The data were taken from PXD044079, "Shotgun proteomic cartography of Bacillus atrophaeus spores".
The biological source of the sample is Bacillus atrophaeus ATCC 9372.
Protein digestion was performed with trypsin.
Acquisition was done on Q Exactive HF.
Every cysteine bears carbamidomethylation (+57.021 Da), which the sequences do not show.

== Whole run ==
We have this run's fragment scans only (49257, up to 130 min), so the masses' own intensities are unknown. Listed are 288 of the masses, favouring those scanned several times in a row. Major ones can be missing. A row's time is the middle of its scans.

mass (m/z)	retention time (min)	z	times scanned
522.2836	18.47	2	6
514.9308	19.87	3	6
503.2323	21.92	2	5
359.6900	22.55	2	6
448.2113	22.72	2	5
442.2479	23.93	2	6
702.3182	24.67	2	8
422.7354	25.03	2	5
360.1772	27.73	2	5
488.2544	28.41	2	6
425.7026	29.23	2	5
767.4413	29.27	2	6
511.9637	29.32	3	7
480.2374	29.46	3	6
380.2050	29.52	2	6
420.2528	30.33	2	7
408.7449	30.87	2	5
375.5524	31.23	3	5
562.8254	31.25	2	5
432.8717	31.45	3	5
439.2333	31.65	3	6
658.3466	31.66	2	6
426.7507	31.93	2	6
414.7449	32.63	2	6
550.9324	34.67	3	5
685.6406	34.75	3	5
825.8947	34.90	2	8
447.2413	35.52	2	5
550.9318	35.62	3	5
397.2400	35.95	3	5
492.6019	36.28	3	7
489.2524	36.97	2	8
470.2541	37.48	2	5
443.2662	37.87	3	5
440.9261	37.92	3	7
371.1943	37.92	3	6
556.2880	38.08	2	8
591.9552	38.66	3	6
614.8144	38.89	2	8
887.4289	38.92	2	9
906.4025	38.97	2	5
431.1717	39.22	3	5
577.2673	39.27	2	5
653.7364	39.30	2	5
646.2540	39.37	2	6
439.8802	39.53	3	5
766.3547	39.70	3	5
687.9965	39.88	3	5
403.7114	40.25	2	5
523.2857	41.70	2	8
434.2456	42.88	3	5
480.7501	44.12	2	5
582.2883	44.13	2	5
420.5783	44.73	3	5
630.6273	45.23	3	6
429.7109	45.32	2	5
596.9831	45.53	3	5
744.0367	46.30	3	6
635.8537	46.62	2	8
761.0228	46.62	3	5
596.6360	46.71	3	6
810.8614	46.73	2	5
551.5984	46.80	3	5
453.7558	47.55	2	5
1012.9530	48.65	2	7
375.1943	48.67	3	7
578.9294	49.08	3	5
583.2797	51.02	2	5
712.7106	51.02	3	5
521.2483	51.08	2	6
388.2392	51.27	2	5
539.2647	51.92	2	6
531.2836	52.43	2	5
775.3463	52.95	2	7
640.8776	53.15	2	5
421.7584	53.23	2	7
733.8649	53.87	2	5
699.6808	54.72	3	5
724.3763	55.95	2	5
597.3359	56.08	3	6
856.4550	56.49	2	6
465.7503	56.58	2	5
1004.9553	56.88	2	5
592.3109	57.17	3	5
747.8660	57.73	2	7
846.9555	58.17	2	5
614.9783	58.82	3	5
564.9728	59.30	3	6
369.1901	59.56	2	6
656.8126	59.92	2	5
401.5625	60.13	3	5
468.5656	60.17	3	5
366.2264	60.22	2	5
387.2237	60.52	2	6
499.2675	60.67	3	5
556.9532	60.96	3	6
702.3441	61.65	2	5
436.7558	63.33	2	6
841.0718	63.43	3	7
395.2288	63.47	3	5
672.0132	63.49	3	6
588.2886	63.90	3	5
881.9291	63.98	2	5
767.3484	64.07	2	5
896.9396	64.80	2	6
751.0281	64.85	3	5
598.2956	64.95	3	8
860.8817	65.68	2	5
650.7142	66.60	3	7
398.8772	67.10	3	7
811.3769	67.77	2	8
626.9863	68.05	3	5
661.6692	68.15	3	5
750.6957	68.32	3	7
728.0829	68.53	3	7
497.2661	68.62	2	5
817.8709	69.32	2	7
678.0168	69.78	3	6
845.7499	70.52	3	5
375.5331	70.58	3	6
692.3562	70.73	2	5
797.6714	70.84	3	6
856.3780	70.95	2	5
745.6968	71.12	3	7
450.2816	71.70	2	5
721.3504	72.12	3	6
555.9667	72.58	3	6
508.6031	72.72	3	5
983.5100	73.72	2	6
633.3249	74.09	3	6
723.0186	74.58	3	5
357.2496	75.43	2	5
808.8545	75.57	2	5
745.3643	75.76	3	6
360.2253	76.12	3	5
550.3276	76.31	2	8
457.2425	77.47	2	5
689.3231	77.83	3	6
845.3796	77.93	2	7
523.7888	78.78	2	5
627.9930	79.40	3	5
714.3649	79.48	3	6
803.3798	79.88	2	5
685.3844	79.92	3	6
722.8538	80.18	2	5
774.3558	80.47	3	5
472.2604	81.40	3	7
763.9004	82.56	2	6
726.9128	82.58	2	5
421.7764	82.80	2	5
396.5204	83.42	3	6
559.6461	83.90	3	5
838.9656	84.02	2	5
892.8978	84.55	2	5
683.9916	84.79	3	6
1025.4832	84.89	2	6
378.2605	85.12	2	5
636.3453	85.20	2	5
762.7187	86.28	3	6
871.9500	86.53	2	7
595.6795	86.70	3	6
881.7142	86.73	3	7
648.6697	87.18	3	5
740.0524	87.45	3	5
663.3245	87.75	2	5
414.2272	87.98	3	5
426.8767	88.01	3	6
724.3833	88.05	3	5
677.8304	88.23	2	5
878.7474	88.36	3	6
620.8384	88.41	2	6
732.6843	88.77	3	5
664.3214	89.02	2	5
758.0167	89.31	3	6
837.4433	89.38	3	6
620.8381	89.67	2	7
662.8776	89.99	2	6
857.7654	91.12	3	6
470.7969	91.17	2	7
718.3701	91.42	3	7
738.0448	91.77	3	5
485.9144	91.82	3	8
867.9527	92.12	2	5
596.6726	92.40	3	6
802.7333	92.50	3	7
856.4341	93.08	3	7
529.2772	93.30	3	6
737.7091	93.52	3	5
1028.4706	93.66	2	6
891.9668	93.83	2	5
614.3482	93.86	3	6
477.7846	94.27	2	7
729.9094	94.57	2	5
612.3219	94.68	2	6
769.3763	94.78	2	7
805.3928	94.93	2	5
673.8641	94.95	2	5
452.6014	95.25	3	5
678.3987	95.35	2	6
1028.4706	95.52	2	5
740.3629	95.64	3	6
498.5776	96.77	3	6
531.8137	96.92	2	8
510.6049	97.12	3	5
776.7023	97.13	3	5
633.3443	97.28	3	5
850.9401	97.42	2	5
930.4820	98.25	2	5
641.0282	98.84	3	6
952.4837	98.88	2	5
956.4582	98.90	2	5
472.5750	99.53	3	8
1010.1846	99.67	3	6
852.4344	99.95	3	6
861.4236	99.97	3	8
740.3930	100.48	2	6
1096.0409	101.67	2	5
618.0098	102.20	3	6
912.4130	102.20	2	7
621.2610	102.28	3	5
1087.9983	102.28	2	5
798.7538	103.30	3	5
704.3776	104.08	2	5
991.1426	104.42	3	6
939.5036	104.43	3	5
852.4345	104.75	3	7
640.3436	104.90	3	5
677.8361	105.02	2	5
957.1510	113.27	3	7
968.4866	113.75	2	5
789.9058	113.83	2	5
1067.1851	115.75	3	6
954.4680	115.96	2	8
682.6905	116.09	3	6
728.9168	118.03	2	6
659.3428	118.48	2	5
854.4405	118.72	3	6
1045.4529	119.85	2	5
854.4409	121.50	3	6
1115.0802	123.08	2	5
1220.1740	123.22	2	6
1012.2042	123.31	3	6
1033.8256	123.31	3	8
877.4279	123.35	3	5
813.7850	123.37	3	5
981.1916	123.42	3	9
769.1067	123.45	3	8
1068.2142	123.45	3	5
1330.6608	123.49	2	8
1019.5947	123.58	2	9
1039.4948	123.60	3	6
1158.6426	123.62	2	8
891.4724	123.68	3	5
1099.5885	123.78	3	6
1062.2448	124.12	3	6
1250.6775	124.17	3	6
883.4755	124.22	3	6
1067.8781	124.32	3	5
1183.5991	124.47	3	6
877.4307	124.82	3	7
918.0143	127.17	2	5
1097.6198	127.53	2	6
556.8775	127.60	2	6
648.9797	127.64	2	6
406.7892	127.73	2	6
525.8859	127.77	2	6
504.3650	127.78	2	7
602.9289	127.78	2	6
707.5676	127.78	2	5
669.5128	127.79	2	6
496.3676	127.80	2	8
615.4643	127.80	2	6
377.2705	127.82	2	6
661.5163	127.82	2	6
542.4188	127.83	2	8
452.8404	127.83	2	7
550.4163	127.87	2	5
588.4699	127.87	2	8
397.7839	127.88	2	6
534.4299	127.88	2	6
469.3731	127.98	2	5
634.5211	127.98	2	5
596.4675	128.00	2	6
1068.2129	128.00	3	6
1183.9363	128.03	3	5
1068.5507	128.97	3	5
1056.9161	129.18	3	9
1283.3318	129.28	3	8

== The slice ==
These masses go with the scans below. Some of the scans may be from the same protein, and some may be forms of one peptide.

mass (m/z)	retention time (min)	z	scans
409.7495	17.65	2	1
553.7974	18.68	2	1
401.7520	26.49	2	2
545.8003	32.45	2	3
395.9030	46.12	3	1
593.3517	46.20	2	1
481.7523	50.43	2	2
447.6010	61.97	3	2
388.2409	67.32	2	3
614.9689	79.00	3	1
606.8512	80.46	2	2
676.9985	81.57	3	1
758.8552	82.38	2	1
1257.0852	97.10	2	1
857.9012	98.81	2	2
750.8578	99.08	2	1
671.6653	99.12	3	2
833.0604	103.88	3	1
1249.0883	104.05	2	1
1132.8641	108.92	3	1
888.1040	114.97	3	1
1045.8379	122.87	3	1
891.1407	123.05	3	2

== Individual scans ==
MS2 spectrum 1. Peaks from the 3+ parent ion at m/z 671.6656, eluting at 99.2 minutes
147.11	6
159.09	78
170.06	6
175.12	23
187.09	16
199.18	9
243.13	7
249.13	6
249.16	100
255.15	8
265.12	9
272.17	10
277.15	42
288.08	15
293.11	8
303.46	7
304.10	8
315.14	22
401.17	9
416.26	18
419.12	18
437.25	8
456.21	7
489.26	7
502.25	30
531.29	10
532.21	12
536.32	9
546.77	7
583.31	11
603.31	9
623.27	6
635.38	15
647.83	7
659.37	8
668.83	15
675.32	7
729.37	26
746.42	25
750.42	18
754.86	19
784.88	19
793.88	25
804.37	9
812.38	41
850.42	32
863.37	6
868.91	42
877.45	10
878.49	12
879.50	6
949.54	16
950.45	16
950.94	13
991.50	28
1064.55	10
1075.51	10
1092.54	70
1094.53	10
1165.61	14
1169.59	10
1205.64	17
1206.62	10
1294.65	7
Proposed sequence: IYIDGDMITNMSKDQLR, 99%
Peak labels:
| m/z | ion |
|---|---|
| 249.16 | a2 |
| 1092.54 | y9 |
| 277.15 | b2 |
| 868.91 | y15++ |
| 812.38 | y14++ |
| 991.50 | y8 |
| 746.42 | y6 |
| 175.12 | y1 |
| 754.86 | y13++ |
| 416.26 | y3 |
| 419.12 | internal-DGDM |
| 1205.64 | y10 |
| 950.45 | y16++ |
| 668.83 | y11++ |
| 288.08 | internal-DGD |
| 877.45 | y7 |
| 531.29 | y4 |
| 1075.51 | y9-NH3 |
| 401.17 | internal-IDGD |
| 603.31 | y10++ |
| 304.10 | internal-GDM |
| 659.37 | y5 |
| 546.77 | y9++ |
Likely also present: GAWLEYETDAKDVVYVR, charge 3, m/z 672.00; its peaks: b3 315.14, y3 437.25, y4 536.32, y5 635.38, y6 750.42, y8 949.54, y11 1294.65

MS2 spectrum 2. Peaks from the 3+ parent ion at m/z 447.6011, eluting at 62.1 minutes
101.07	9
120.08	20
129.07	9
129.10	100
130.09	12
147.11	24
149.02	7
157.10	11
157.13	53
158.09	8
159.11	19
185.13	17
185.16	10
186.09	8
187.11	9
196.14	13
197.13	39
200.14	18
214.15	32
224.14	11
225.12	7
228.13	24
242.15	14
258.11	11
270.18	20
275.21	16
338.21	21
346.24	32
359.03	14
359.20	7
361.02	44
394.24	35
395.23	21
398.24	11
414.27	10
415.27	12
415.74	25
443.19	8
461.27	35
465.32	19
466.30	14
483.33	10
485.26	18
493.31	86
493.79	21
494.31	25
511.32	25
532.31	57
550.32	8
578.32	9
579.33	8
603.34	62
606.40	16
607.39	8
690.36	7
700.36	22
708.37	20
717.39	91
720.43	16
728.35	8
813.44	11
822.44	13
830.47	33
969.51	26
Proposed sequence: QLLGVINAADAKK, 99%
Peak labels:
| m/z | ion |
|---|---|
| 129.10 | y1-H2O |
| 717.39 | y7 |
| 493.31 | b5-H2O |
| 603.34 | y6 |
| 532.31 | y5 |
| 394.24 | b4-H2O |
| 461.27 | y4 |
| 830.47 | y8 |
| 346.24 | y3 |
| 214.15 | a2 |
| 511.32 | b5 |
| 415.74 | y8++ |
| 228.13 | internal-IN |
| 147.11 | y1 |
| 700.36 | y7-NH3 |
| 493.79 | y10++ |
| 395.23 | b4-NH3 |
| 338.21 | b3-NH3 |
| 270.18 | internal-LGV |
| 200.14 | internal-AK |
| 275.21 | y2 |
| 720.43 | b7-H2O |
| 606.40 | b6-H2O |
| 242.15 | b2 |
| 130.09 | y1-NH3 |
| 813.44 | y8-NH3 |
| 224.14 | b2-H2O |
| 258.11 | internal-AAD |
| 398.24 | internal-VINA |
| 157.10 | internal-GV |
| 483.33 | a5 |
| 101.07 | a1 |
| 186.09 | internal-NA |
| 158.09 | internal-NA-CO |
| 550.32 | y11++ |
| 359.20 | y7++ |
| 225.12 | b2-NH3 |

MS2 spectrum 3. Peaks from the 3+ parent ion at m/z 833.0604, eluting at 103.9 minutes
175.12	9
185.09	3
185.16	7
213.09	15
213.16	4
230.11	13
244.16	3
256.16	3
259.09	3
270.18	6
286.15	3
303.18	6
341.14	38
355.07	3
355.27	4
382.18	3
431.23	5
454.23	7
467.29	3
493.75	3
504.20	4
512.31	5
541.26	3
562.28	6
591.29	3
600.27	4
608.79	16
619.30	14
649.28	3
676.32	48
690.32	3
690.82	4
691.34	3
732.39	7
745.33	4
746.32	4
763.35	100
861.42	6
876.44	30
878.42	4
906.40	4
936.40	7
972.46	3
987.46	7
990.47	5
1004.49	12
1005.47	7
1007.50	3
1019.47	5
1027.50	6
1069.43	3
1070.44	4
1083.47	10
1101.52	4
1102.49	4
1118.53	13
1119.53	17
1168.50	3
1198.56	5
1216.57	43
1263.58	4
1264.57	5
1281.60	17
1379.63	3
Proposed sequence: LVGLEGYEEQYPDQLSGGMQQR, 99%
Peak labels:
| m/z | ion |
|---|---|
| 763.35 | y7 |
| 676.32 | y6 |
| 1216.57 | y11 |
| 341.14 | internal-PDQ |
| 876.44 | y8 |
| 1281.60 | b11 |
| 1119.53 | y10 |
| 608.79 | y11++ |
| 213.09 | internal-PD |
| 619.30 | y5 |
| 1118.53 | b10 |
| 1004.49 | y9 |
| 175.12 | y1 |
| 185.16 | a2 |
| 454.23 | internal-PDQL |
| 987.46 | y9-NH3 |
| 732.39 | b7 |
| 303.18 | y2 |
| 562.28 | y4 |
| 270.18 | b3 |
| 512.31 | b5 |
| 1264.57 | b11-NH3 |
| 431.23 | y3 |
| 990.47 | b9 |
| 1198.56 | y11-H2O |
| 600.27 | y11-NH3++ |
| 213.16 | b2 |
| 504.20 | internal-QYPD |
| 746.32 | y7-NH3 |
| 690.82 | y12++ isotope |
| 745.33 | y7-H2O |
| 1263.58 | b11-H2O |
| 1102.49 | y10-NH3 |
| 1101.52 | b10-NH3 |
| 541.26 | internal-PDQLS |
| 1379.63 | y12 |
| 972.46 | b9-H2O |
| 185.09 | internal-PD-CO |
| 382.18 | y7++ |
| 286.15 | y2-NH3 |
| 493.75 | y9-H2O++ |
| 690.32 | y12++ |

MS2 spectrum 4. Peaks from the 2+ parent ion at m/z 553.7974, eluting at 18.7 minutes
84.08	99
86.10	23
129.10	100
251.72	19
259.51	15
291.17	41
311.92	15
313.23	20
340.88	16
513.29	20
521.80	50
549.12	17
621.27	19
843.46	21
Proposed sequence: KAIQM(ox)LDSGK, 60%
Peak labels:
| m/z | ion |
|---|---|
| 129.10 | y1-H2O |
| 84.08 | K-NH3 immonium |
| 521.80 | p-CH4SO++ |
| 291.17 | y3 |
| 86.10 | L/I immonium |
| 843.46 | y8-CH4SO |
| 313.23 | b3 |

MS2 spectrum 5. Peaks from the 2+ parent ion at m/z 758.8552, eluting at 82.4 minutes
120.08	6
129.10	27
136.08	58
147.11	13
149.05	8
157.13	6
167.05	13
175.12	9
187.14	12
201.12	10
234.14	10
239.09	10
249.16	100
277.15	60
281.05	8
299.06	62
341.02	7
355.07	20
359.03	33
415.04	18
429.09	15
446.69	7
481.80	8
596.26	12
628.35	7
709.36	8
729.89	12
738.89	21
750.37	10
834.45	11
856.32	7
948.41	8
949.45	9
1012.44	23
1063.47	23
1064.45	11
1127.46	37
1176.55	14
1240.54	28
Against scan 1, the neutral mass is about 496.28 Da lighter. Shared peaks include scan 1's b2. Moved by the same mass: that scan's y9 to 596.26 (y5 here), y10 to 709.36 (y6 here).
Proposed sequence: IYIDGDMITNM(ox)SK, 95%
Peak labels:
| m/z | ion |
|---|---|
| 249.16 | a2 |
| 277.15 | b2 |
| 136.08 | Y immonium |
| 1127.46 | y10 |
| 1240.54 | y11 |
| 129.10 | y1-H2O |
| 1012.44 | y9 |
| 1063.47 | y10-CH4SO |
| 1176.55 | y11-CH4SO |
| 147.11 | y1 |
| 596.26 | y5 |
| 234.14 | y2 |
| 709.36 | y6 |

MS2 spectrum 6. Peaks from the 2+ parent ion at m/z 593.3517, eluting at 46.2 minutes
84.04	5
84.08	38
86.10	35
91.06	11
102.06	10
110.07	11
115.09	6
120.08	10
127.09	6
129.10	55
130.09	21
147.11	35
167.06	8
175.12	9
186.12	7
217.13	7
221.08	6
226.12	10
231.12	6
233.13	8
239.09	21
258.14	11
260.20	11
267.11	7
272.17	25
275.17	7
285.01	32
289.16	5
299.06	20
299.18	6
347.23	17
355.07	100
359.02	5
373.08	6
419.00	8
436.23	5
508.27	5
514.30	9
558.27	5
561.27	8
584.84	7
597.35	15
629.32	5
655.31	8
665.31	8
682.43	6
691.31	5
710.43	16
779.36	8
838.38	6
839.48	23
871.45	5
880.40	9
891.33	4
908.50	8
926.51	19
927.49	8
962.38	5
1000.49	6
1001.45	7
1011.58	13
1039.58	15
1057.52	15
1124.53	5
Proposed sequence: RQQIAIESLK, 99%
Peak labels:
| m/z | ion |
|---|---|
| 129.10 | y1-H2O |
| 84.08 | K-NH3 immonium |
| 86.10 | L/I immonium |
| 147.11 | y1 |
| 839.48 | b7 |
| 130.09 | y1-NH3 |
| 926.51 | b8 |
| 347.23 | y3 |
| 710.43 | b6 |
| 1039.58 | b9 |
| 597.35 | b5 |
| 1011.58 | y9-H2O |
| 260.20 | y2 |
| 102.06 | E immonium |
| 908.50 | b8-H2O |
| 584.84 | p-NH3++ |
| 682.43 | a6 |
| 299.18 | b5++ |
| 84.04 | E-H2O immonium |

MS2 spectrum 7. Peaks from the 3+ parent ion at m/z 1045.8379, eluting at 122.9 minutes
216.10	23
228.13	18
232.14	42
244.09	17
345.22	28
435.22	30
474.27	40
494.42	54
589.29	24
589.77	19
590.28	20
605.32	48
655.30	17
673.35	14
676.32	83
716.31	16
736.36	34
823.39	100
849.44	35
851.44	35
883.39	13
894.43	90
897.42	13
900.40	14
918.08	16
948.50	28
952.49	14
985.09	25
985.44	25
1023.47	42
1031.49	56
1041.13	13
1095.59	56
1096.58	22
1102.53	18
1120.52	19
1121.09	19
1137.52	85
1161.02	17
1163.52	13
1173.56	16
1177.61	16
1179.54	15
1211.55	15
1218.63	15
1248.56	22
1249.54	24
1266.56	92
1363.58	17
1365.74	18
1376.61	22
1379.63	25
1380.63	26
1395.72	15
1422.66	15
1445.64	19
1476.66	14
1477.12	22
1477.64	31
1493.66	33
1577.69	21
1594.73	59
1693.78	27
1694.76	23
Proposed sequence: ATGSTVGVNQADFDVYDGEIFVIMGLSGSGK picked at isotope +1, 60%
Peak labels:
| m/z | ion |
|---|---|
| 1095.59 | y11 |
| 605.32 | y7 |
| 849.44 | y9 |
| 736.36 | y8 |
| 435.22 | y5 |
| 948.50 | y10 |
| 1248.56 | b13 |
| 1445.64 | b15-NH3 |
| 1363.58 | b14 |
| 673.35 | b8 |
| 897.42 | b10-H2O |

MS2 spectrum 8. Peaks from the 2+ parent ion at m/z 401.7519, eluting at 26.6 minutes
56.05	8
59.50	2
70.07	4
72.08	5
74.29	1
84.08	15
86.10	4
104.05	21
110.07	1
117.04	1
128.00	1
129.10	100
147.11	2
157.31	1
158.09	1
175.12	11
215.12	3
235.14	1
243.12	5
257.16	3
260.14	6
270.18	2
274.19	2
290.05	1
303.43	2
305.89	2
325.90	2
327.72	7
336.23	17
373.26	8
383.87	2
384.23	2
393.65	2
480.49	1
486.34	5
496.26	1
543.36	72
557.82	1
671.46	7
Proposed sequence: MKGIVVR, 99%
Peak labels:
| m/z | ion |
|---|---|
| 543.36 | y5 |
| 104.05 | M immonium |
| 336.23 | y6++ |
| 84.08 | K-NH3 immonium |
| 175.12 | y1 |
| 373.26 | y3 |
| 327.72 | y6-NH3++ |
| 671.46 | y6 |
| 260.14 | b2 |
| 72.08 | V immonium |
| 486.34 | y4 |
| 243.12 | b2-NH3 |
| 86.10 | L/I immonium |
| 257.16 | y2-NH3 |
| 270.18 | internal-GIV |
| 274.19 | y2 |
| 158.09 | y1-NH3 |

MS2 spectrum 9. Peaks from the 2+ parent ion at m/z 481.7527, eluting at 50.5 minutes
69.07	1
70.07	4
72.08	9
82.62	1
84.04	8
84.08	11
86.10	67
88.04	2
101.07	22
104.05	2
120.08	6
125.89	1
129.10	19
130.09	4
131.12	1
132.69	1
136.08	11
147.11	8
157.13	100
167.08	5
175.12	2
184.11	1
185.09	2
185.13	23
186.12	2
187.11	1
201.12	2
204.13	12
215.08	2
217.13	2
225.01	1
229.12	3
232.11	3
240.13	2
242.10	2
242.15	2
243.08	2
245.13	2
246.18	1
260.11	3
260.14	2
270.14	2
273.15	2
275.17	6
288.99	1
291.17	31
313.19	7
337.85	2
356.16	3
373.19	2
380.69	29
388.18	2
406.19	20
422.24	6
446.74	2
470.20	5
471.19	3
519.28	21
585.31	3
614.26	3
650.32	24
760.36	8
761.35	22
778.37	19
Proposed sequence: AIQMLDSGK, 99%
Peak labels:
| m/z | ion |
|---|---|
| 157.13 | a2 |
| 86.10 | L/I immonium |
| 291.17 | y3 |
| 380.69 | y7-H2O++ |
| 650.32 | y6 |
| 185.13 | b2 |
| 101.07 | Q immonium |
| 761.35 | y7-NH3 |
| 519.28 | y5 |
| 406.19 | y4 |
| 129.10 | y1-H2O |
| 778.37 | y7 |
| 204.13 | y2 |
| 84.08 | K-NH3 immonium |
| 760.36 | y7-H2O |
| 147.11 | y1 |
| 84.04 | Q-NH3 immonium |
| 313.19 | b3 |
| 130.09 | y1-NH3 |
| 229.12 | internal-LD |
| 260.11 | internal-QM |
| 232.11 | internal-QM-CO |
| 186.12 | y2-H2O |
| 242.15 | internal-IQ |
| 260.14 | y5++ |
| 217.13 | internal-ML-CO |
| 201.12 | internal-LD-CO |
| 388.18 | y4-H2O |
| 373.19 | internal-IQM |
| 88.04 | D immonium |
| 104.05 | M immonium |
| 273.15 | y3-H2O |
| 245.13 | internal-ML |
| 187.11 | y2-NH3 |

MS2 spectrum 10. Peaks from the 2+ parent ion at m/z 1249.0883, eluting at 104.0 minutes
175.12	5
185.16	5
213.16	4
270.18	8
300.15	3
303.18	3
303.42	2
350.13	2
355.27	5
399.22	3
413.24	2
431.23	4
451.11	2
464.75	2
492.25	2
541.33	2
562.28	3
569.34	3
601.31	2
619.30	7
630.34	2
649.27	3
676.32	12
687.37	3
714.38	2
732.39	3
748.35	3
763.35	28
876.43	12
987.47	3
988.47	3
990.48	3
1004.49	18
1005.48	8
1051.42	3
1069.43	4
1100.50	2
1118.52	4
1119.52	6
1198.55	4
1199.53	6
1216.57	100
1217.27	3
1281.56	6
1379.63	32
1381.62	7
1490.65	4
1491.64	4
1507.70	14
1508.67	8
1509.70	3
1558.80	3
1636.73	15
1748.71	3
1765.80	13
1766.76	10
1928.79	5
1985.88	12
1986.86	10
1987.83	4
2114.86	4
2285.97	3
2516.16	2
The same neutral mass as scan 3, at another charge and at about the same time. Recurring here: scan 3's y5, y6, y7, y8, y9, y10, y11 and y12.
Proposed sequence: LVGLEGYEEQYPDQLSGGMQQR, 99%
Peak labels:
| m/z | ion |
|---|---|
| 1216.57 | y11 |
| 1379.63 | y12 |
| 763.35 | y7 |
| 1004.49 | y9 |
| 1636.73 | y14 |
| 1507.70 | y13 |
| 1765.80 | y15 |
| 1985.88 | y17 |
| 676.32 | y6 |
| 876.43 | y8 |
| 270.18 | b3 |
| 619.30 | y5 |
| 1199.53 | y11-NH3 |
| 1119.52 | y10 |
| 185.16 | a2 |
| 175.12 | y1 |
| 1490.65 | y13-NH3 |
| 1118.52 | b10 |
| 1198.55 | y11-H2O |
| 213.16 | b2 |
| 431.23 | y3 |
| 300.15 | internal-GLE |
| 732.39 | b7 |
| 562.28 | y4 |
| 990.48 | b9 |
| 988.47 | y9-NH3 isotope |
| 399.22 | internal-VGLE |
| 987.47 | y9-NH3 |
| 303.18 | y2 |
| 569.34 | b6 |
| 714.38 | b7-H2O |
| 350.13 | internal-EGY |
| 541.33 | a6 |

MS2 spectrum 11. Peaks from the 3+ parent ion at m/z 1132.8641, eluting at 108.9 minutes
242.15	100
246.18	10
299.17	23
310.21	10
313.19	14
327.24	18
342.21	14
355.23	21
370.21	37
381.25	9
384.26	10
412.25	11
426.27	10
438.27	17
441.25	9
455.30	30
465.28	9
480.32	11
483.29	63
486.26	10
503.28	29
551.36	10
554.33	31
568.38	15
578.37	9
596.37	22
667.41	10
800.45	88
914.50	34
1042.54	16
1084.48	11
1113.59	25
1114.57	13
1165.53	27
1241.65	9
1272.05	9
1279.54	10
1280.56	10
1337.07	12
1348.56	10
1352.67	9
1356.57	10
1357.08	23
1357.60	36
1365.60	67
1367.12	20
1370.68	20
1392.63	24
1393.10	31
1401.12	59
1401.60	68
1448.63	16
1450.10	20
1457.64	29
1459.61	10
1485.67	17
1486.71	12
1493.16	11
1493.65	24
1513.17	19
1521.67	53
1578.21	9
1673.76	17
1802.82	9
Proposed sequence: GALIGALAGNNDYINVESTDEQAQNPSIQEVK with a calcium ion in place of two protons (+37.947 Da); the site is not settled, 90%
Peak labels:
| m/z | ion |
|---|---|
| 242.15 | b3 |
| 800.45 | y7 |
| 1365.60 | y24++ |
| 483.29 | b6 |
| 1401.12 | y25++ |
| 1521.67 | y28++ |
| 914.50 | y8 |
| 455.30 | a6 |
| 1457.64 | y26++ |
| 503.28 | y4 |
| 1113.59 | y10 |
| 1493.65 | y27++ isotope |
| 1357.08 | y24-NH3++ |
| 596.37 | b7 |
| 355.23 | b4 |
| 1370.68 | y12 |
| 1513.17 | y28-NH3++ |
| 327.24 | a4 |
| 1448.63 | y26-H2O++ |
| 1042.54 | y9 |
| 568.38 | a7 |
| 313.19 | internal-GALA |
| 1337.07 | y23++ |
| 412.25 | b5 |
| 1493.16 | y27++ |
| 384.26 | a5 |
| 246.18 | y2 |
| 667.41 | b8 |
| 1356.57 | y24-H2O++ |
| 486.26 | y4-NH3 |
| 1241.65 | y11 |
| 465.28 | b6-H2O |
| 1578.21 | y29++ |
| 578.37 | b7-H2O |
| 1802.82 | y16 |
| 1352.67 | y12-H2O |

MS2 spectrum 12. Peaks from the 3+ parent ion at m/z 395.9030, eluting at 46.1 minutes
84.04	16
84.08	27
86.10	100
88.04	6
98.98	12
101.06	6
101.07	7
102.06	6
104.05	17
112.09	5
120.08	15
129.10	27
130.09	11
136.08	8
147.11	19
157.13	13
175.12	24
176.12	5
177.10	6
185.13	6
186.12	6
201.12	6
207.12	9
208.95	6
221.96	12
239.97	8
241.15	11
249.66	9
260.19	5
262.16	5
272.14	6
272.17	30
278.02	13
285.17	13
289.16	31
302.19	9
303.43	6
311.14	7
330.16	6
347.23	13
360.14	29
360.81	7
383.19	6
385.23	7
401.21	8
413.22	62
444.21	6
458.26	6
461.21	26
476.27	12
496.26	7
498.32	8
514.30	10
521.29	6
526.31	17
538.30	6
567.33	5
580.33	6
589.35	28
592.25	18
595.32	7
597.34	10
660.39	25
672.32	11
The same neutral mass as scan 6, at another charge and at about the same time. Recurring here: scan 6's b5, y1, y2 and y3.
Proposed sequence: RQQIAIESLK, 99%
Peak labels:
| m/z | ion |
|---|---|
| 86.10 | L/I immonium |
| 413.22 | b3 |
| 589.35 | y5 |
| 129.10 | y1-H2O |
| 84.08 | K-NH3 immonium |
| 660.39 | y6 |
| 147.11 | y1 |
| 526.31 | b4 |
| 84.04 | E-H2O immonium |
| 285.17 | b2 |
| 347.23 | y3 |
| 476.27 | y4 |
| 130.09 | y1-NH3 |
| 597.34 | b5 |
| 207.12 | b3++ |
| 385.23 | a3 |
| 101.07 | Q immonium |
| 458.26 | y4-H2O |
| 102.06 | E immonium |
| 330.16 | internal-IES |
| 112.09 | R-NH3 immonium |
| 260.19 | y2 |

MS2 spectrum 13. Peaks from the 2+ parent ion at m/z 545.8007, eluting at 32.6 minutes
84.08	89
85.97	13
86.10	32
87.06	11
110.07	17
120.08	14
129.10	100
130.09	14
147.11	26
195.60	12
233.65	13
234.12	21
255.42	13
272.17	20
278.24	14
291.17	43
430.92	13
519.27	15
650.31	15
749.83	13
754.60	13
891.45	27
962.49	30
Relative to scan 9, this peptide measures about 128.10 Da heavier. Shared peaks include that scan's y1, y3, y5 and y6.
Proposed sequence: KAIQMLDSGK, 99%
Peak labels:
| m/z | ion |
|---|---|
| 129.10 | y1-H2O |
| 84.08 | K-NH3 immonium |
| 291.17 | y3 |
| 86.10 | L/I immonium |
| 962.49 | y9 |
| 891.45 | y8 |
| 147.11 | y1 |
| 650.31 | y6 |
| 519.27 | y5 |
| 130.09 | y1-NH3 |

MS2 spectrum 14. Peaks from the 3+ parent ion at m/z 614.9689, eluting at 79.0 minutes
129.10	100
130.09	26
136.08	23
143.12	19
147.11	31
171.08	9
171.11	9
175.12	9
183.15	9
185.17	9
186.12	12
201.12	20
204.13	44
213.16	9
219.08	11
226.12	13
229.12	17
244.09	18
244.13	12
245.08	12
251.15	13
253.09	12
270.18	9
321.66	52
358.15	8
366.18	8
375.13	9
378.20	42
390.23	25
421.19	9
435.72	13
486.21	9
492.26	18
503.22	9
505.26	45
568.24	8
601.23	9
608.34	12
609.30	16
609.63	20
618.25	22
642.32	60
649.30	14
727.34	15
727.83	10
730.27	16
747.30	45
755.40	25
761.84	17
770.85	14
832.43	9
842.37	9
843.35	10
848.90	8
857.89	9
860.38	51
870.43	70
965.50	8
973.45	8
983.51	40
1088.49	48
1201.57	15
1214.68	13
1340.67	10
Proposed sequence: KDMQDELLDLHDSVGK, 99%
Peak labels:
| m/z | ion |
|---|---|
| 129.10 | y1-H2O |
| 870.43 | y8 |
| 642.32 | y6 |
| 321.66 | y6++ |
| 860.38 | b7 |
| 1088.49 | b9 |
| 747.30 | b6 |
| 505.26 | y5 |
| 204.13 | y2 |
| 378.20 | y7++ |
| 983.51 | y9 |
| 147.11 | y1 |
| 130.09 | y1-NH3 |
| 755.40 | y7 |
| 390.23 | y4 |
| 618.25 | b5 |
| 201.12 | internal-LD-CO |
| 609.63 | p-NH3+++ isotope |
| 244.09 | internal-QD |
| 492.26 | y9++ |
| 229.12 | internal-LD |
| 761.84 | b13-H2O++ |
| 730.27 | b6-NH3 |
| 609.30 | p-NH3+++ |
| 1201.57 | b10 |
| 727.34 | b12++ |
| 770.85 | b13++ |
| 435.72 | y8++ |
| 226.12 | b2-H2O |
| 251.15 | internal-LH |
| 186.12 | y2-H2O |
| 253.09 | internal-HD |
| 245.08 | internal-DE |
| 244.13 | b2 |
| 843.35 | b7-NH3 |
| 1340.67 | y12 |
| 842.37 | b7-H2O |
| 486.21 | b4-NH3 |
| 375.13 | internal-DMQ |
| 857.89 | y15++ |
| 601.23 | b5-NH3 |
| 503.22 | b4 |
| 973.45 | b8 |
| 848.90 | b15++ |
| 965.50 | y9-H2O |

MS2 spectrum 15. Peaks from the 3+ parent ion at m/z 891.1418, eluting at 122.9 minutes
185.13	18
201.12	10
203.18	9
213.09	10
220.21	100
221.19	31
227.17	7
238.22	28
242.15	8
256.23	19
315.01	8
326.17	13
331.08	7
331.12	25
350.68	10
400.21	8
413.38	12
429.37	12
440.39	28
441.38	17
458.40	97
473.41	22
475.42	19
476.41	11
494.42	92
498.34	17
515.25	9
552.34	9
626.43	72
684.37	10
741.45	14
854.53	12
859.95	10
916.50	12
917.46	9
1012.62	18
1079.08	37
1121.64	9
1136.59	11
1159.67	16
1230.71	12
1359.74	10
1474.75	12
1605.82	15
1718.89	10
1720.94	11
Proposed sequence: ALTNDPDILLMDEAFSALDPLIRK, 99%
Peak labels:
| m/z | ion |
|---|---|
| 626.43 | y5 |
| 1079.08 | y19++ |
| 331.12 | internal-TND |
| 185.13 | b2 |
| 1012.62 | y9 |
| 1159.67 | y10 |
| 1605.82 | y14 |
| 741.45 | y6 |
| 326.17 | internal-PDI |
| 1474.75 | y13 |
| 1230.71 | y11 |
| 854.53 | y7 |
| 916.50 | y16++ |
| 1136.59 | y20++ |
| 1359.74 | y12 |
| 1718.89 | y15 |
| 859.95 | y15++ |
| 515.25 | b5 |
| 400.21 | b4 |

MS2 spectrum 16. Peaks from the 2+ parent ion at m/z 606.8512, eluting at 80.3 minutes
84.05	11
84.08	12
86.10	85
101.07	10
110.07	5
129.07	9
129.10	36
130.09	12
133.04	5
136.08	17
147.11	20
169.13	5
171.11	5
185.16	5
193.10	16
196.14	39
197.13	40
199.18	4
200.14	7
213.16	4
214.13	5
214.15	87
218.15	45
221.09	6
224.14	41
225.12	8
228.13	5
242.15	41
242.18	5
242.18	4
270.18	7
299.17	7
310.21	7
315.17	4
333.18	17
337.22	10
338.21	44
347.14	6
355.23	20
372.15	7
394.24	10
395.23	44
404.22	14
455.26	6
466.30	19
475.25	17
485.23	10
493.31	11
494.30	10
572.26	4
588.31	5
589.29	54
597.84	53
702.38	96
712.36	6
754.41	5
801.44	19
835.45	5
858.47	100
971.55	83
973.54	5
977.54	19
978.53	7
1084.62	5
Against scan 2, this peptide measures about 128.09 Da lighter. Recurring here: scan 2's b2 and y1. Moved by the same mass: that scan's y3 to 218.15 (y2 here), y4 to 333.18 (y3 here), y5 to 404.22 (y4 here), y6 to 475.25 (y5 here), y7 to 589.29 (y6 here).
Proposed sequence: QLLGVINAADAK, 99%
Peak labels:
| m/z | ion |
|---|---|
| 858.47 | y9 |
| 702.38 | y7 |
| 214.15 | a2 |
| 86.10 | L/I immonium |
| 971.55 | y10 |
| 589.29 | y6 |
| 597.84 | p-H2O++ |
| 218.15 | y2 |
| 338.21 | b3-NH3 |
| 395.23 | b4-NH3 |
| 242.15 | b2 |
| 224.14 | b2-H2O |
| 129.10 | y1-H2O |
| 147.11 | y1 |
| 355.23 | b3 |
| 977.54 | b10-H2O |
| 801.44 | y8 |
| 475.25 | y5 |
| 333.18 | y3 |
| 404.22 | y4 |
| 84.08 | K-NH3 immonium |
| 130.09 | y1-NH3 |
| 493.31 | b5-H2O |
| 84.05 | Q-NH3 immonium |
| 394.24 | b4-H2O |
| 337.22 | b3-H2O |
| 494.30 | b5-NH3 |
| 101.07 | a1 |
| 225.12 | b2-NH3 |
| 200.14 | y2-H2O |
| 270.18 | internal-LGV |
| 372.15 | internal-NAAD |
| 978.53 | b10-NH3 |
| 299.17 | internal-INA |
| 228.13 | internal-IN |
| 171.11 | internal-LG |
| 1084.62 | y11 |
| 185.16 | internal-VI-CO |
| 213.16 | internal-VI |
| 315.17 | y3-H2O |
| 572.26 | y6-NH3 |

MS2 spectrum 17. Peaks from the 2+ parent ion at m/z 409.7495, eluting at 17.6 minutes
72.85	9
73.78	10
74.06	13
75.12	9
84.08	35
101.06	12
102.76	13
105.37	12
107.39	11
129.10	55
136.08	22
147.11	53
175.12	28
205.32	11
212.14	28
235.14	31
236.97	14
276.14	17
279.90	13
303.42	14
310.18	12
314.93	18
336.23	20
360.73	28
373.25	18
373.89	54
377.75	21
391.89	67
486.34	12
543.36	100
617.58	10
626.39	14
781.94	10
Compared with scan 8, this peptide measures about 16.00 Da heavier. Recurring here: scan 8's y1, y3, y4, y5 and y6++. Moved by the same mass: scan 8's b2 to 276.14.
Proposed sequence: M(ox)KGIVVR, 99%
Peak labels:
| m/z | ion |
|---|---|
| 543.36 | y5 |
| 84.08 | K-NH3 immonium |
| 212.14 | b2-CH4SO |
| 175.12 | y1 |
| 377.75 | p-CH4SO++ |
| 336.23 | y6++ |
| 373.25 | y3 |
| 276.14 | b2 |
| 486.34 | y4 |

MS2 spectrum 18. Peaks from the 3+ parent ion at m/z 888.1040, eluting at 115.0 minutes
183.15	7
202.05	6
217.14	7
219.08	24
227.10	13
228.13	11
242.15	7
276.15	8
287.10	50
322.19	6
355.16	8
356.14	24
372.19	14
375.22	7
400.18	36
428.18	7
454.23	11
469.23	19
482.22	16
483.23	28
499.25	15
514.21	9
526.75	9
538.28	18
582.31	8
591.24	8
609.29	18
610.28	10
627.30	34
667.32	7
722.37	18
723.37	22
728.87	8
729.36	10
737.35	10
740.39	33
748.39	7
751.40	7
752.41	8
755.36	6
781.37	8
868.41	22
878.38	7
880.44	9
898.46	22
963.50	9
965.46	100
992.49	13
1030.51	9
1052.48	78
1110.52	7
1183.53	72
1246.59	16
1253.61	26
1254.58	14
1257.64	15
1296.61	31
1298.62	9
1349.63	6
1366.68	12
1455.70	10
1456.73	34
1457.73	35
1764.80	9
Proposed sequence: DGNIVQIGTPEEILMSPSNEYVEK, 99%
Peak labels:
| m/z | ion |
|---|---|
| 965.46 | y8 |
| 1052.48 | y9 |
| 1183.53 | y10 |
| 287.10 | b3 |
| 400.18 | b4 |
| 627.30 | b6 |
| 740.39 | b7 |
| 1296.61 | y11 |
| 483.23 | y8++ |
| 1253.61 | b12 |
| 219.08 | internal-MS |
| 356.14 | internal-PEE |
| 723.37 | b7-NH3 |
| 868.41 | y7 |
| 898.46 | b9 |
| 469.23 | internal-PEEI |
| 538.28 | y4 |
| 482.22 | b5-NH3 |
| 499.25 | b5 |
| 372.19 | a4 |
| 227.10 | internal-PE |
| 1366.68 | b13 |
| 228.13 | internal-NI |
| 610.28 | b6-NH3 |
| 880.44 | b9-H2O |
| 526.75 | y9++ |
| 781.37 | y6 |
| 276.15 | y2 |
| 591.24 | internal-PSNEY |
| 667.32 | y5 |
| 375.22 | y3 |
| 428.18 | internal-PSNE |
| 242.15 | internal-QI |

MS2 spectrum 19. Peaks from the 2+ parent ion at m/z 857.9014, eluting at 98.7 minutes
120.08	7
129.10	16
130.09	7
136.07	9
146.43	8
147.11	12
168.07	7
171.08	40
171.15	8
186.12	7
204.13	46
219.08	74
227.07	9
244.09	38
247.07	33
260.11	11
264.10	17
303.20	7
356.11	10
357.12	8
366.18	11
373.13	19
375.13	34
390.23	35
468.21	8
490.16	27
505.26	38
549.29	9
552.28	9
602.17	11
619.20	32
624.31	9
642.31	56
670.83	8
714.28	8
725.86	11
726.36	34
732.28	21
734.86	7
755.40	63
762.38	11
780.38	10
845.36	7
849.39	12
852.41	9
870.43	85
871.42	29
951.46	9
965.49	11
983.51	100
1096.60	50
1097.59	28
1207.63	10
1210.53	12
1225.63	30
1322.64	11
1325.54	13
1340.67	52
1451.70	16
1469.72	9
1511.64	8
Against scan 14, this peptide measures about 128.10 Da lighter. Shared peaks include scan 14's y2, y4, y5, y6, y7, y8, y9 and y12. Moved by the same mass: that scan's b4 to 375.13 (b3 here), b5 to 490.16 (b4 here), b6 to 619.20 (b5 here), b7 to 732.28 (b6 here), b8 to 845.36 (b7 here).
Proposed sequence: DMQDELLDLHDSVGK, 99%
Peak labels:
| m/z | ion |
|---|---|
| 983.51 | y9 |
| 870.43 | y8 |
| 219.08 | a2 |
| 755.40 | y7 |
| 642.31 | y6 |
| 1340.67 | y12 |
| 1096.60 | y10 |
| 204.13 | y2 |
| 244.09 | internal-QD |
| 505.26 | y5 |
| 390.23 | y4 |
| 375.13 | b3 |
| 726.36 | y13-NH3++ |
| 247.07 | b2 |
| 619.20 | b5 |
| 1225.63 | y11 |
| 490.16 | b4 |
| 732.28 | b6 |
| 373.13 | internal-QDE |
| 1451.70 | y13-NH3 |
| 129.10 | y1-H2O |
| 1325.54 | b11 |
| 147.11 | y1 |
| 849.39 | p-NH3++ |
| 1210.53 | b10 |
| 1322.64 | y12-H2O |
| 366.18 | internal-DLH |
| 965.49 | y9-H2O |
| 260.11 | internal-MQ |
| 602.17 | b5-NH3 |
| 725.86 | y13-H2O++ |
| 1207.63 | y11-H2O |
| 624.31 | y6-H2O |
| 852.41 | y8-H2O |
| 714.28 | b6-H2O |
| 1511.64 | b13 |
| 670.83 | y12++ |
| 357.12 | b3-H2O |
| 845.36 | b7 |
| 734.86 | y13++ |
| 303.20 | y3 |
| 130.09 | y1-NH3 |
| 186.12 | y2-H2O |

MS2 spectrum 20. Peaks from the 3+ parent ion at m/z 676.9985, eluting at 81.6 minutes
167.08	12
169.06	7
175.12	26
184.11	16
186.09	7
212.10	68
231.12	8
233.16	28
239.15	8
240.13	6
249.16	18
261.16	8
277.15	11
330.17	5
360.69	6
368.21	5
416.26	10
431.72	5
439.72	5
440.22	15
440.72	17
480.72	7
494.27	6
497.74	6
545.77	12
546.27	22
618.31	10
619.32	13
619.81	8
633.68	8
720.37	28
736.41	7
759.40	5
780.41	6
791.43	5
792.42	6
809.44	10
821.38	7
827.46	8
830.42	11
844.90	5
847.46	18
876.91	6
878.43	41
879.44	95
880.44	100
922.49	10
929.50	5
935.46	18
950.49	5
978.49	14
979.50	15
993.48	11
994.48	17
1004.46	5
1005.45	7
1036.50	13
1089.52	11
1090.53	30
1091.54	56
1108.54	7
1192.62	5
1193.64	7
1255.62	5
Relative to scan 1, this peptide measures about 16.00 Da heavier. The peaks in common include scan 1's b2, y1 and y3. Moved by the same mass, divided by the ion's charge: scan 1's y9 to 1108.54, y15++ to 876.91.
Proposed sequence: IYIDGDMITNM(ox)SKDQLR, 80%
Peak labels:
| m/z | ion |
|---|---|
| 1090.53 | y9-H2O |
| 175.12 | y1 |
| 249.16 | a2 |
| 545.77 | y9-H2O++ |
| 277.15 | b2 |
| 416.26 | y3 |
| 1108.54 | y9 |
| 876.91 | y15++ |
| 1004.46 | b9-H2O |

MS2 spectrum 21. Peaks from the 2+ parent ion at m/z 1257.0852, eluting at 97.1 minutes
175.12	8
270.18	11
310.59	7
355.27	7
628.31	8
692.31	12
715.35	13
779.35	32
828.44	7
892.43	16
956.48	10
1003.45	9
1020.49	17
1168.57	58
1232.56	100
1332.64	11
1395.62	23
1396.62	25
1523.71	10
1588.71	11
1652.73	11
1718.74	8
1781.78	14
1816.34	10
Compared with scan 10, the neutral mass is about 15.99 Da heavier. The peaks in common include that scan's b3 and y1. Shifted by that mass: scan 10's y6 to 692.31, y7 to 779.35, y8 to 892.43, y9 to 1020.49, y11 to 1232.56.
Proposed sequence: LVGLEGYEEQYPDQLSGGM(ox)QQR, 99%
Peak labels:
| m/z | ion |
|---|---|
| 1232.56 | y11 |
| 1168.57 | y11-CH4SO |
| 779.35 | y7 |
| 1396.62 | y12 isotope |
| 1395.62 | y12 |
| 1020.49 | y9 |
| 892.43 | y8 |
| 1781.78 | y15 |
| 715.35 | y7-CH4SO |
| 692.31 | y6 |
| 270.18 | b3 |
| 1652.73 | y14 |
| 1523.71 | y13 |
| 956.48 | y9-CH4SO |
| 1003.45 | y9-NH3 |
| 175.12 | y1 |
| 628.31 | y6-CH4SO |

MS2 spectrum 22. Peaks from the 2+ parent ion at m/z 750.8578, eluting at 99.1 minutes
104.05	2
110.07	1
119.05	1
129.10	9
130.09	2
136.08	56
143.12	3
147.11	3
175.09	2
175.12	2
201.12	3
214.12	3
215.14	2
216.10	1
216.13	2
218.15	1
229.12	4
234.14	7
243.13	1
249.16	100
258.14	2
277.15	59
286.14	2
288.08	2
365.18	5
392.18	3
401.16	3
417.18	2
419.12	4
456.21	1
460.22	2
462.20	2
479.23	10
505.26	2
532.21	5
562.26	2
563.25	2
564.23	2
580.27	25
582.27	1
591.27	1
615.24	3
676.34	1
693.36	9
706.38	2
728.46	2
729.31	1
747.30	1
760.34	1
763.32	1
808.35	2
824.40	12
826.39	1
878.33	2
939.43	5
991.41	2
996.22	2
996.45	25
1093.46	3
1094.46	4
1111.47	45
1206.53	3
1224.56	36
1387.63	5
Against scan 5, the neutral mass is about 15.99 Da lighter. Shared peaks include scan 5's b2, y1 and y2. Shifted by that mass: that scan's y5 to 580.27, y6 to 693.36, y9 to 996.45, y10 to 1111.47, y11 to 1224.56.
Proposed sequence: IYIDGDMITNMSK, 99%
Peak labels:
| m/z | ion |
|---|---|
| 249.16 | a2 |
| 277.15 | b2 |
| 136.08 | Y immonium |
| 1111.47 | y10 |
| 1224.56 | y11 |
| 580.27 | y5 |
| 996.45 | y9 |
| 824.40 | y7 |
| 479.23 | y4 |
| 693.36 | y6 |
| 129.10 | y1-H2O |
| 234.14 | y2 |
| 1387.63 | y12 |
| 939.43 | y8 |
| 365.18 | y3 |
| 419.12 | internal-DGDM |
| 229.12 | internal-ID |
| 1094.46 | y10-H2O isotope |
| 392.18 | internal-YID |
| 201.12 | internal-ID-CO |
| 1093.46 | y10-H2O |
| 401.16 | internal-IDGD |
| 147.11 | y1 |
| 462.20 | y4-NH3 |
| 288.08 | internal-DGD |
| 286.14 | internal-IDG |
| 417.18 | internal-GDMI |
| 104.05 | M immonium |
| 505.26 | b4 |
| 563.25 | y5-NH3 |
| 808.35 | b7 |
| 130.09 | y1-NH3 |
| 216.13 | y2-H2O |
| 562.26 | y5-H2O |
| 215.14 | internal-IT |
| 460.22 | internal-MITN |
| 216.10 | internal-TN |

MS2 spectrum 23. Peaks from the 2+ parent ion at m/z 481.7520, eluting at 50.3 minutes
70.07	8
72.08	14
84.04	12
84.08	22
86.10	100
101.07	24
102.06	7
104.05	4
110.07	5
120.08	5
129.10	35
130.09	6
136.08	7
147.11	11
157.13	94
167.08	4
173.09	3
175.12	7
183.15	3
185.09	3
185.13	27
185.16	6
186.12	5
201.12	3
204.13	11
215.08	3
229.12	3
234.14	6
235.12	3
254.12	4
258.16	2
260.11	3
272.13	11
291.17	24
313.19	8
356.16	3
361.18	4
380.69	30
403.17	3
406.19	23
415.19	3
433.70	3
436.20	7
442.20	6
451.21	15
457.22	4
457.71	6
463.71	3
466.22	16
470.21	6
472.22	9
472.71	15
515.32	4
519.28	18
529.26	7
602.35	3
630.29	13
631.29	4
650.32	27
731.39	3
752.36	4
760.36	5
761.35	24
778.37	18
The same precursor as scan 9 and at about the same time. The peaks in common include scan 9's b3, y1, y2, y3, y4, y5, y6 and y7.
Proposed sequence: AIQMLDSGK, 99%
Peak labels:
| m/z | ion |
|---|---|
| 86.10 | L/I immonium |
| 157.13 | a2 |
| 129.10 | y1-H2O |
| 380.69 | y7-H2O++ |
| 185.13 | b2 |
| 650.32 | y6 |
| 291.17 | y3 |
| 101.07 | Q immonium |
| 761.35 | y7-NH3 |
| 406.19 | y4 |
| 84.08 | K-NH3 immonium |
| 778.37 | y7 |
| 519.28 | y5 |
| 84.04 | Q-NH3 immonium |
| 204.13 | y2 |
| 147.11 | y1 |
| 313.19 | b3 |
| 130.09 | y1-NH3 |
| 760.36 | y7-H2O |
| 186.12 | y2-H2O |
| 104.05 | M immonium |
| 260.11 | internal-QM |
| 229.12 | internal-LD |
| 201.12 | internal-LD-CO |

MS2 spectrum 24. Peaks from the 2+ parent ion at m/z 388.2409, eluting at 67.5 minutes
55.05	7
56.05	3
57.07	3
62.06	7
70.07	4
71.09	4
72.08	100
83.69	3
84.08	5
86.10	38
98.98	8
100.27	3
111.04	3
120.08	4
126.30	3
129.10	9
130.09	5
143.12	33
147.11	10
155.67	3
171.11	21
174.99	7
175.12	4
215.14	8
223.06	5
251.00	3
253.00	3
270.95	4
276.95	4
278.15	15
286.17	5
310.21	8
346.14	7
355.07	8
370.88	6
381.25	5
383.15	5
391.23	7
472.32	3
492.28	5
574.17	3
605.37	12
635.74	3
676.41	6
Proposed sequence: VALTLMK, 99%
Peak labels:
| m/z | ion |
|---|---|
| 72.08 | V immonium |
| 86.10 | L/I immonium |
| 143.12 | a2 |
| 171.11 | b2 |
| 278.15 | y2 |
| 605.37 | y5 |
| 147.11 | y1 |
| 129.10 | y1-H2O |
| 215.14 | internal-LT |
| 391.23 | y3 |
| 676.41 | y6 |
| 130.09 | y1-NH3 |
| 492.28 | y4 |
| 84.08 | K-NH3 immonium |
| 286.17 | internal-ALT |

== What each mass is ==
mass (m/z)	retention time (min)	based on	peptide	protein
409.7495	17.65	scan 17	M(ox)KGIVVR	Quaternary amine transport ATP-binding protein (A0ABM5M468)
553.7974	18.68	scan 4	KAIQM(ox)LDSGK (uncertain)	Quaternary amine transport ATP-binding protein (A0ABM5M468), if the peptide is right
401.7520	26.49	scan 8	MKGIVVR	Quaternary amine transport ATP-binding protein (A0ABM5M468)
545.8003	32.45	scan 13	KAIQMLDSGK	Quaternary amine transport ATP-binding protein (A0ABM5M468)
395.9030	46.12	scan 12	RQQIAIESLK	Quaternary amine transport ATP-binding protein (A0ABM5M468)
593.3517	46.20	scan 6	RQQIAIESLK	Quaternary amine transport ATP-binding protein (A0ABM5M468)
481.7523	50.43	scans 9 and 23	AIQMLDSGK	Quaternary amine transport ATP-binding protein (A0ABM5M468)
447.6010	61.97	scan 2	QLLGVINAADAKK	Quaternary amine transport ATP-binding protein (A0ABM5M468)
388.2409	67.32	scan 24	VALTLMK	Quaternary amine transport ATP-binding protein (A0ABM5M468)
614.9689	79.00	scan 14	KDMQDELLDLHDSVGK	Quaternary amine transport ATP-binding protein (A0ABM5M468)
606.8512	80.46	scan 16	QLLGVINAADAK	Quaternary amine transport ATP-binding protein (A0ABM5M468)
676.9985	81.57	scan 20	IYIDGDMITNM(ox)SKDQLR (uncertain)	Quaternary amine transport ATP-binding protein (A0ABM5M468), if the peptide is right
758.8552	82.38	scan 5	IYIDGDMITNM(ox)SK	Quaternary amine transport ATP-binding protein (A0ABM5M468)
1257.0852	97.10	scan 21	LVGLEGYEEQYPDQLSGGM(ox)QQR	Quaternary amine transport ATP-binding protein (A0ABM5M468)
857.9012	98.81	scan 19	DMQDELLDLHDSVGK	Quaternary amine transport ATP-binding protein (A0ABM5M468)
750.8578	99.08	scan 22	IYIDGDMITNMSK	Quaternary amine transport ATP-binding protein (A0ABM5M468)
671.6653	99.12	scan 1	IYIDGDMITNMSKDQLR	Quaternary amine transport ATP-binding protein (A0ABM5M468)
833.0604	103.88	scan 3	LVGLEGYEEQYPDQLSGGMQQR	Quaternary amine transport ATP-binding protein (A0ABM5M468)
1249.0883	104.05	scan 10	LVGLEGYEEQYPDQLSGGMQQR	Quaternary amine transport ATP-binding protein (A0ABM5M468)
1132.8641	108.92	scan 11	GALIGALAGNNDYINVESTDEQAQNPSIQEVK + a calcium ion in place of two protons (+37.947 Da) (site open)	Quaternary amine transport ATP-binding protein (A0ABM5M468)
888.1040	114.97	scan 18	DGNIVQIGTPEEILMSPSNEYVEK	Quaternary amine transport ATP-binding protein (A0ABM5M468)
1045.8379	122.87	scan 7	ATGSTVGVNQADFDVYDGEIFVIMGLSGSGK picked at isotope +1 (uncertain)	Quaternary amine transport ATP-binding protein (A0ABM5M468), if the peptide is right
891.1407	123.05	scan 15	ALTNDPDILLMDEAFSALDPLIRK	Quaternary amine transport ATP-binding protein (A0ABM5M468)

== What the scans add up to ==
- Scans 1, 2, 3, 5, 6, 8, 9, 10, 11, 12, 13, 14, 15, 16, 17, 18, 19, 21, 22, 23 and 24: 15 peptides of Quaternary amine transport ATP-binding protein (BATR1942_20135, A0ABM5M468). These scans cover residues 25-34, 90-106, 146-177, 183-221, 245-268, 299-305, 320-332 and 380-418 of its 418 residues. Scans 4, 7 and 20 may belong here too.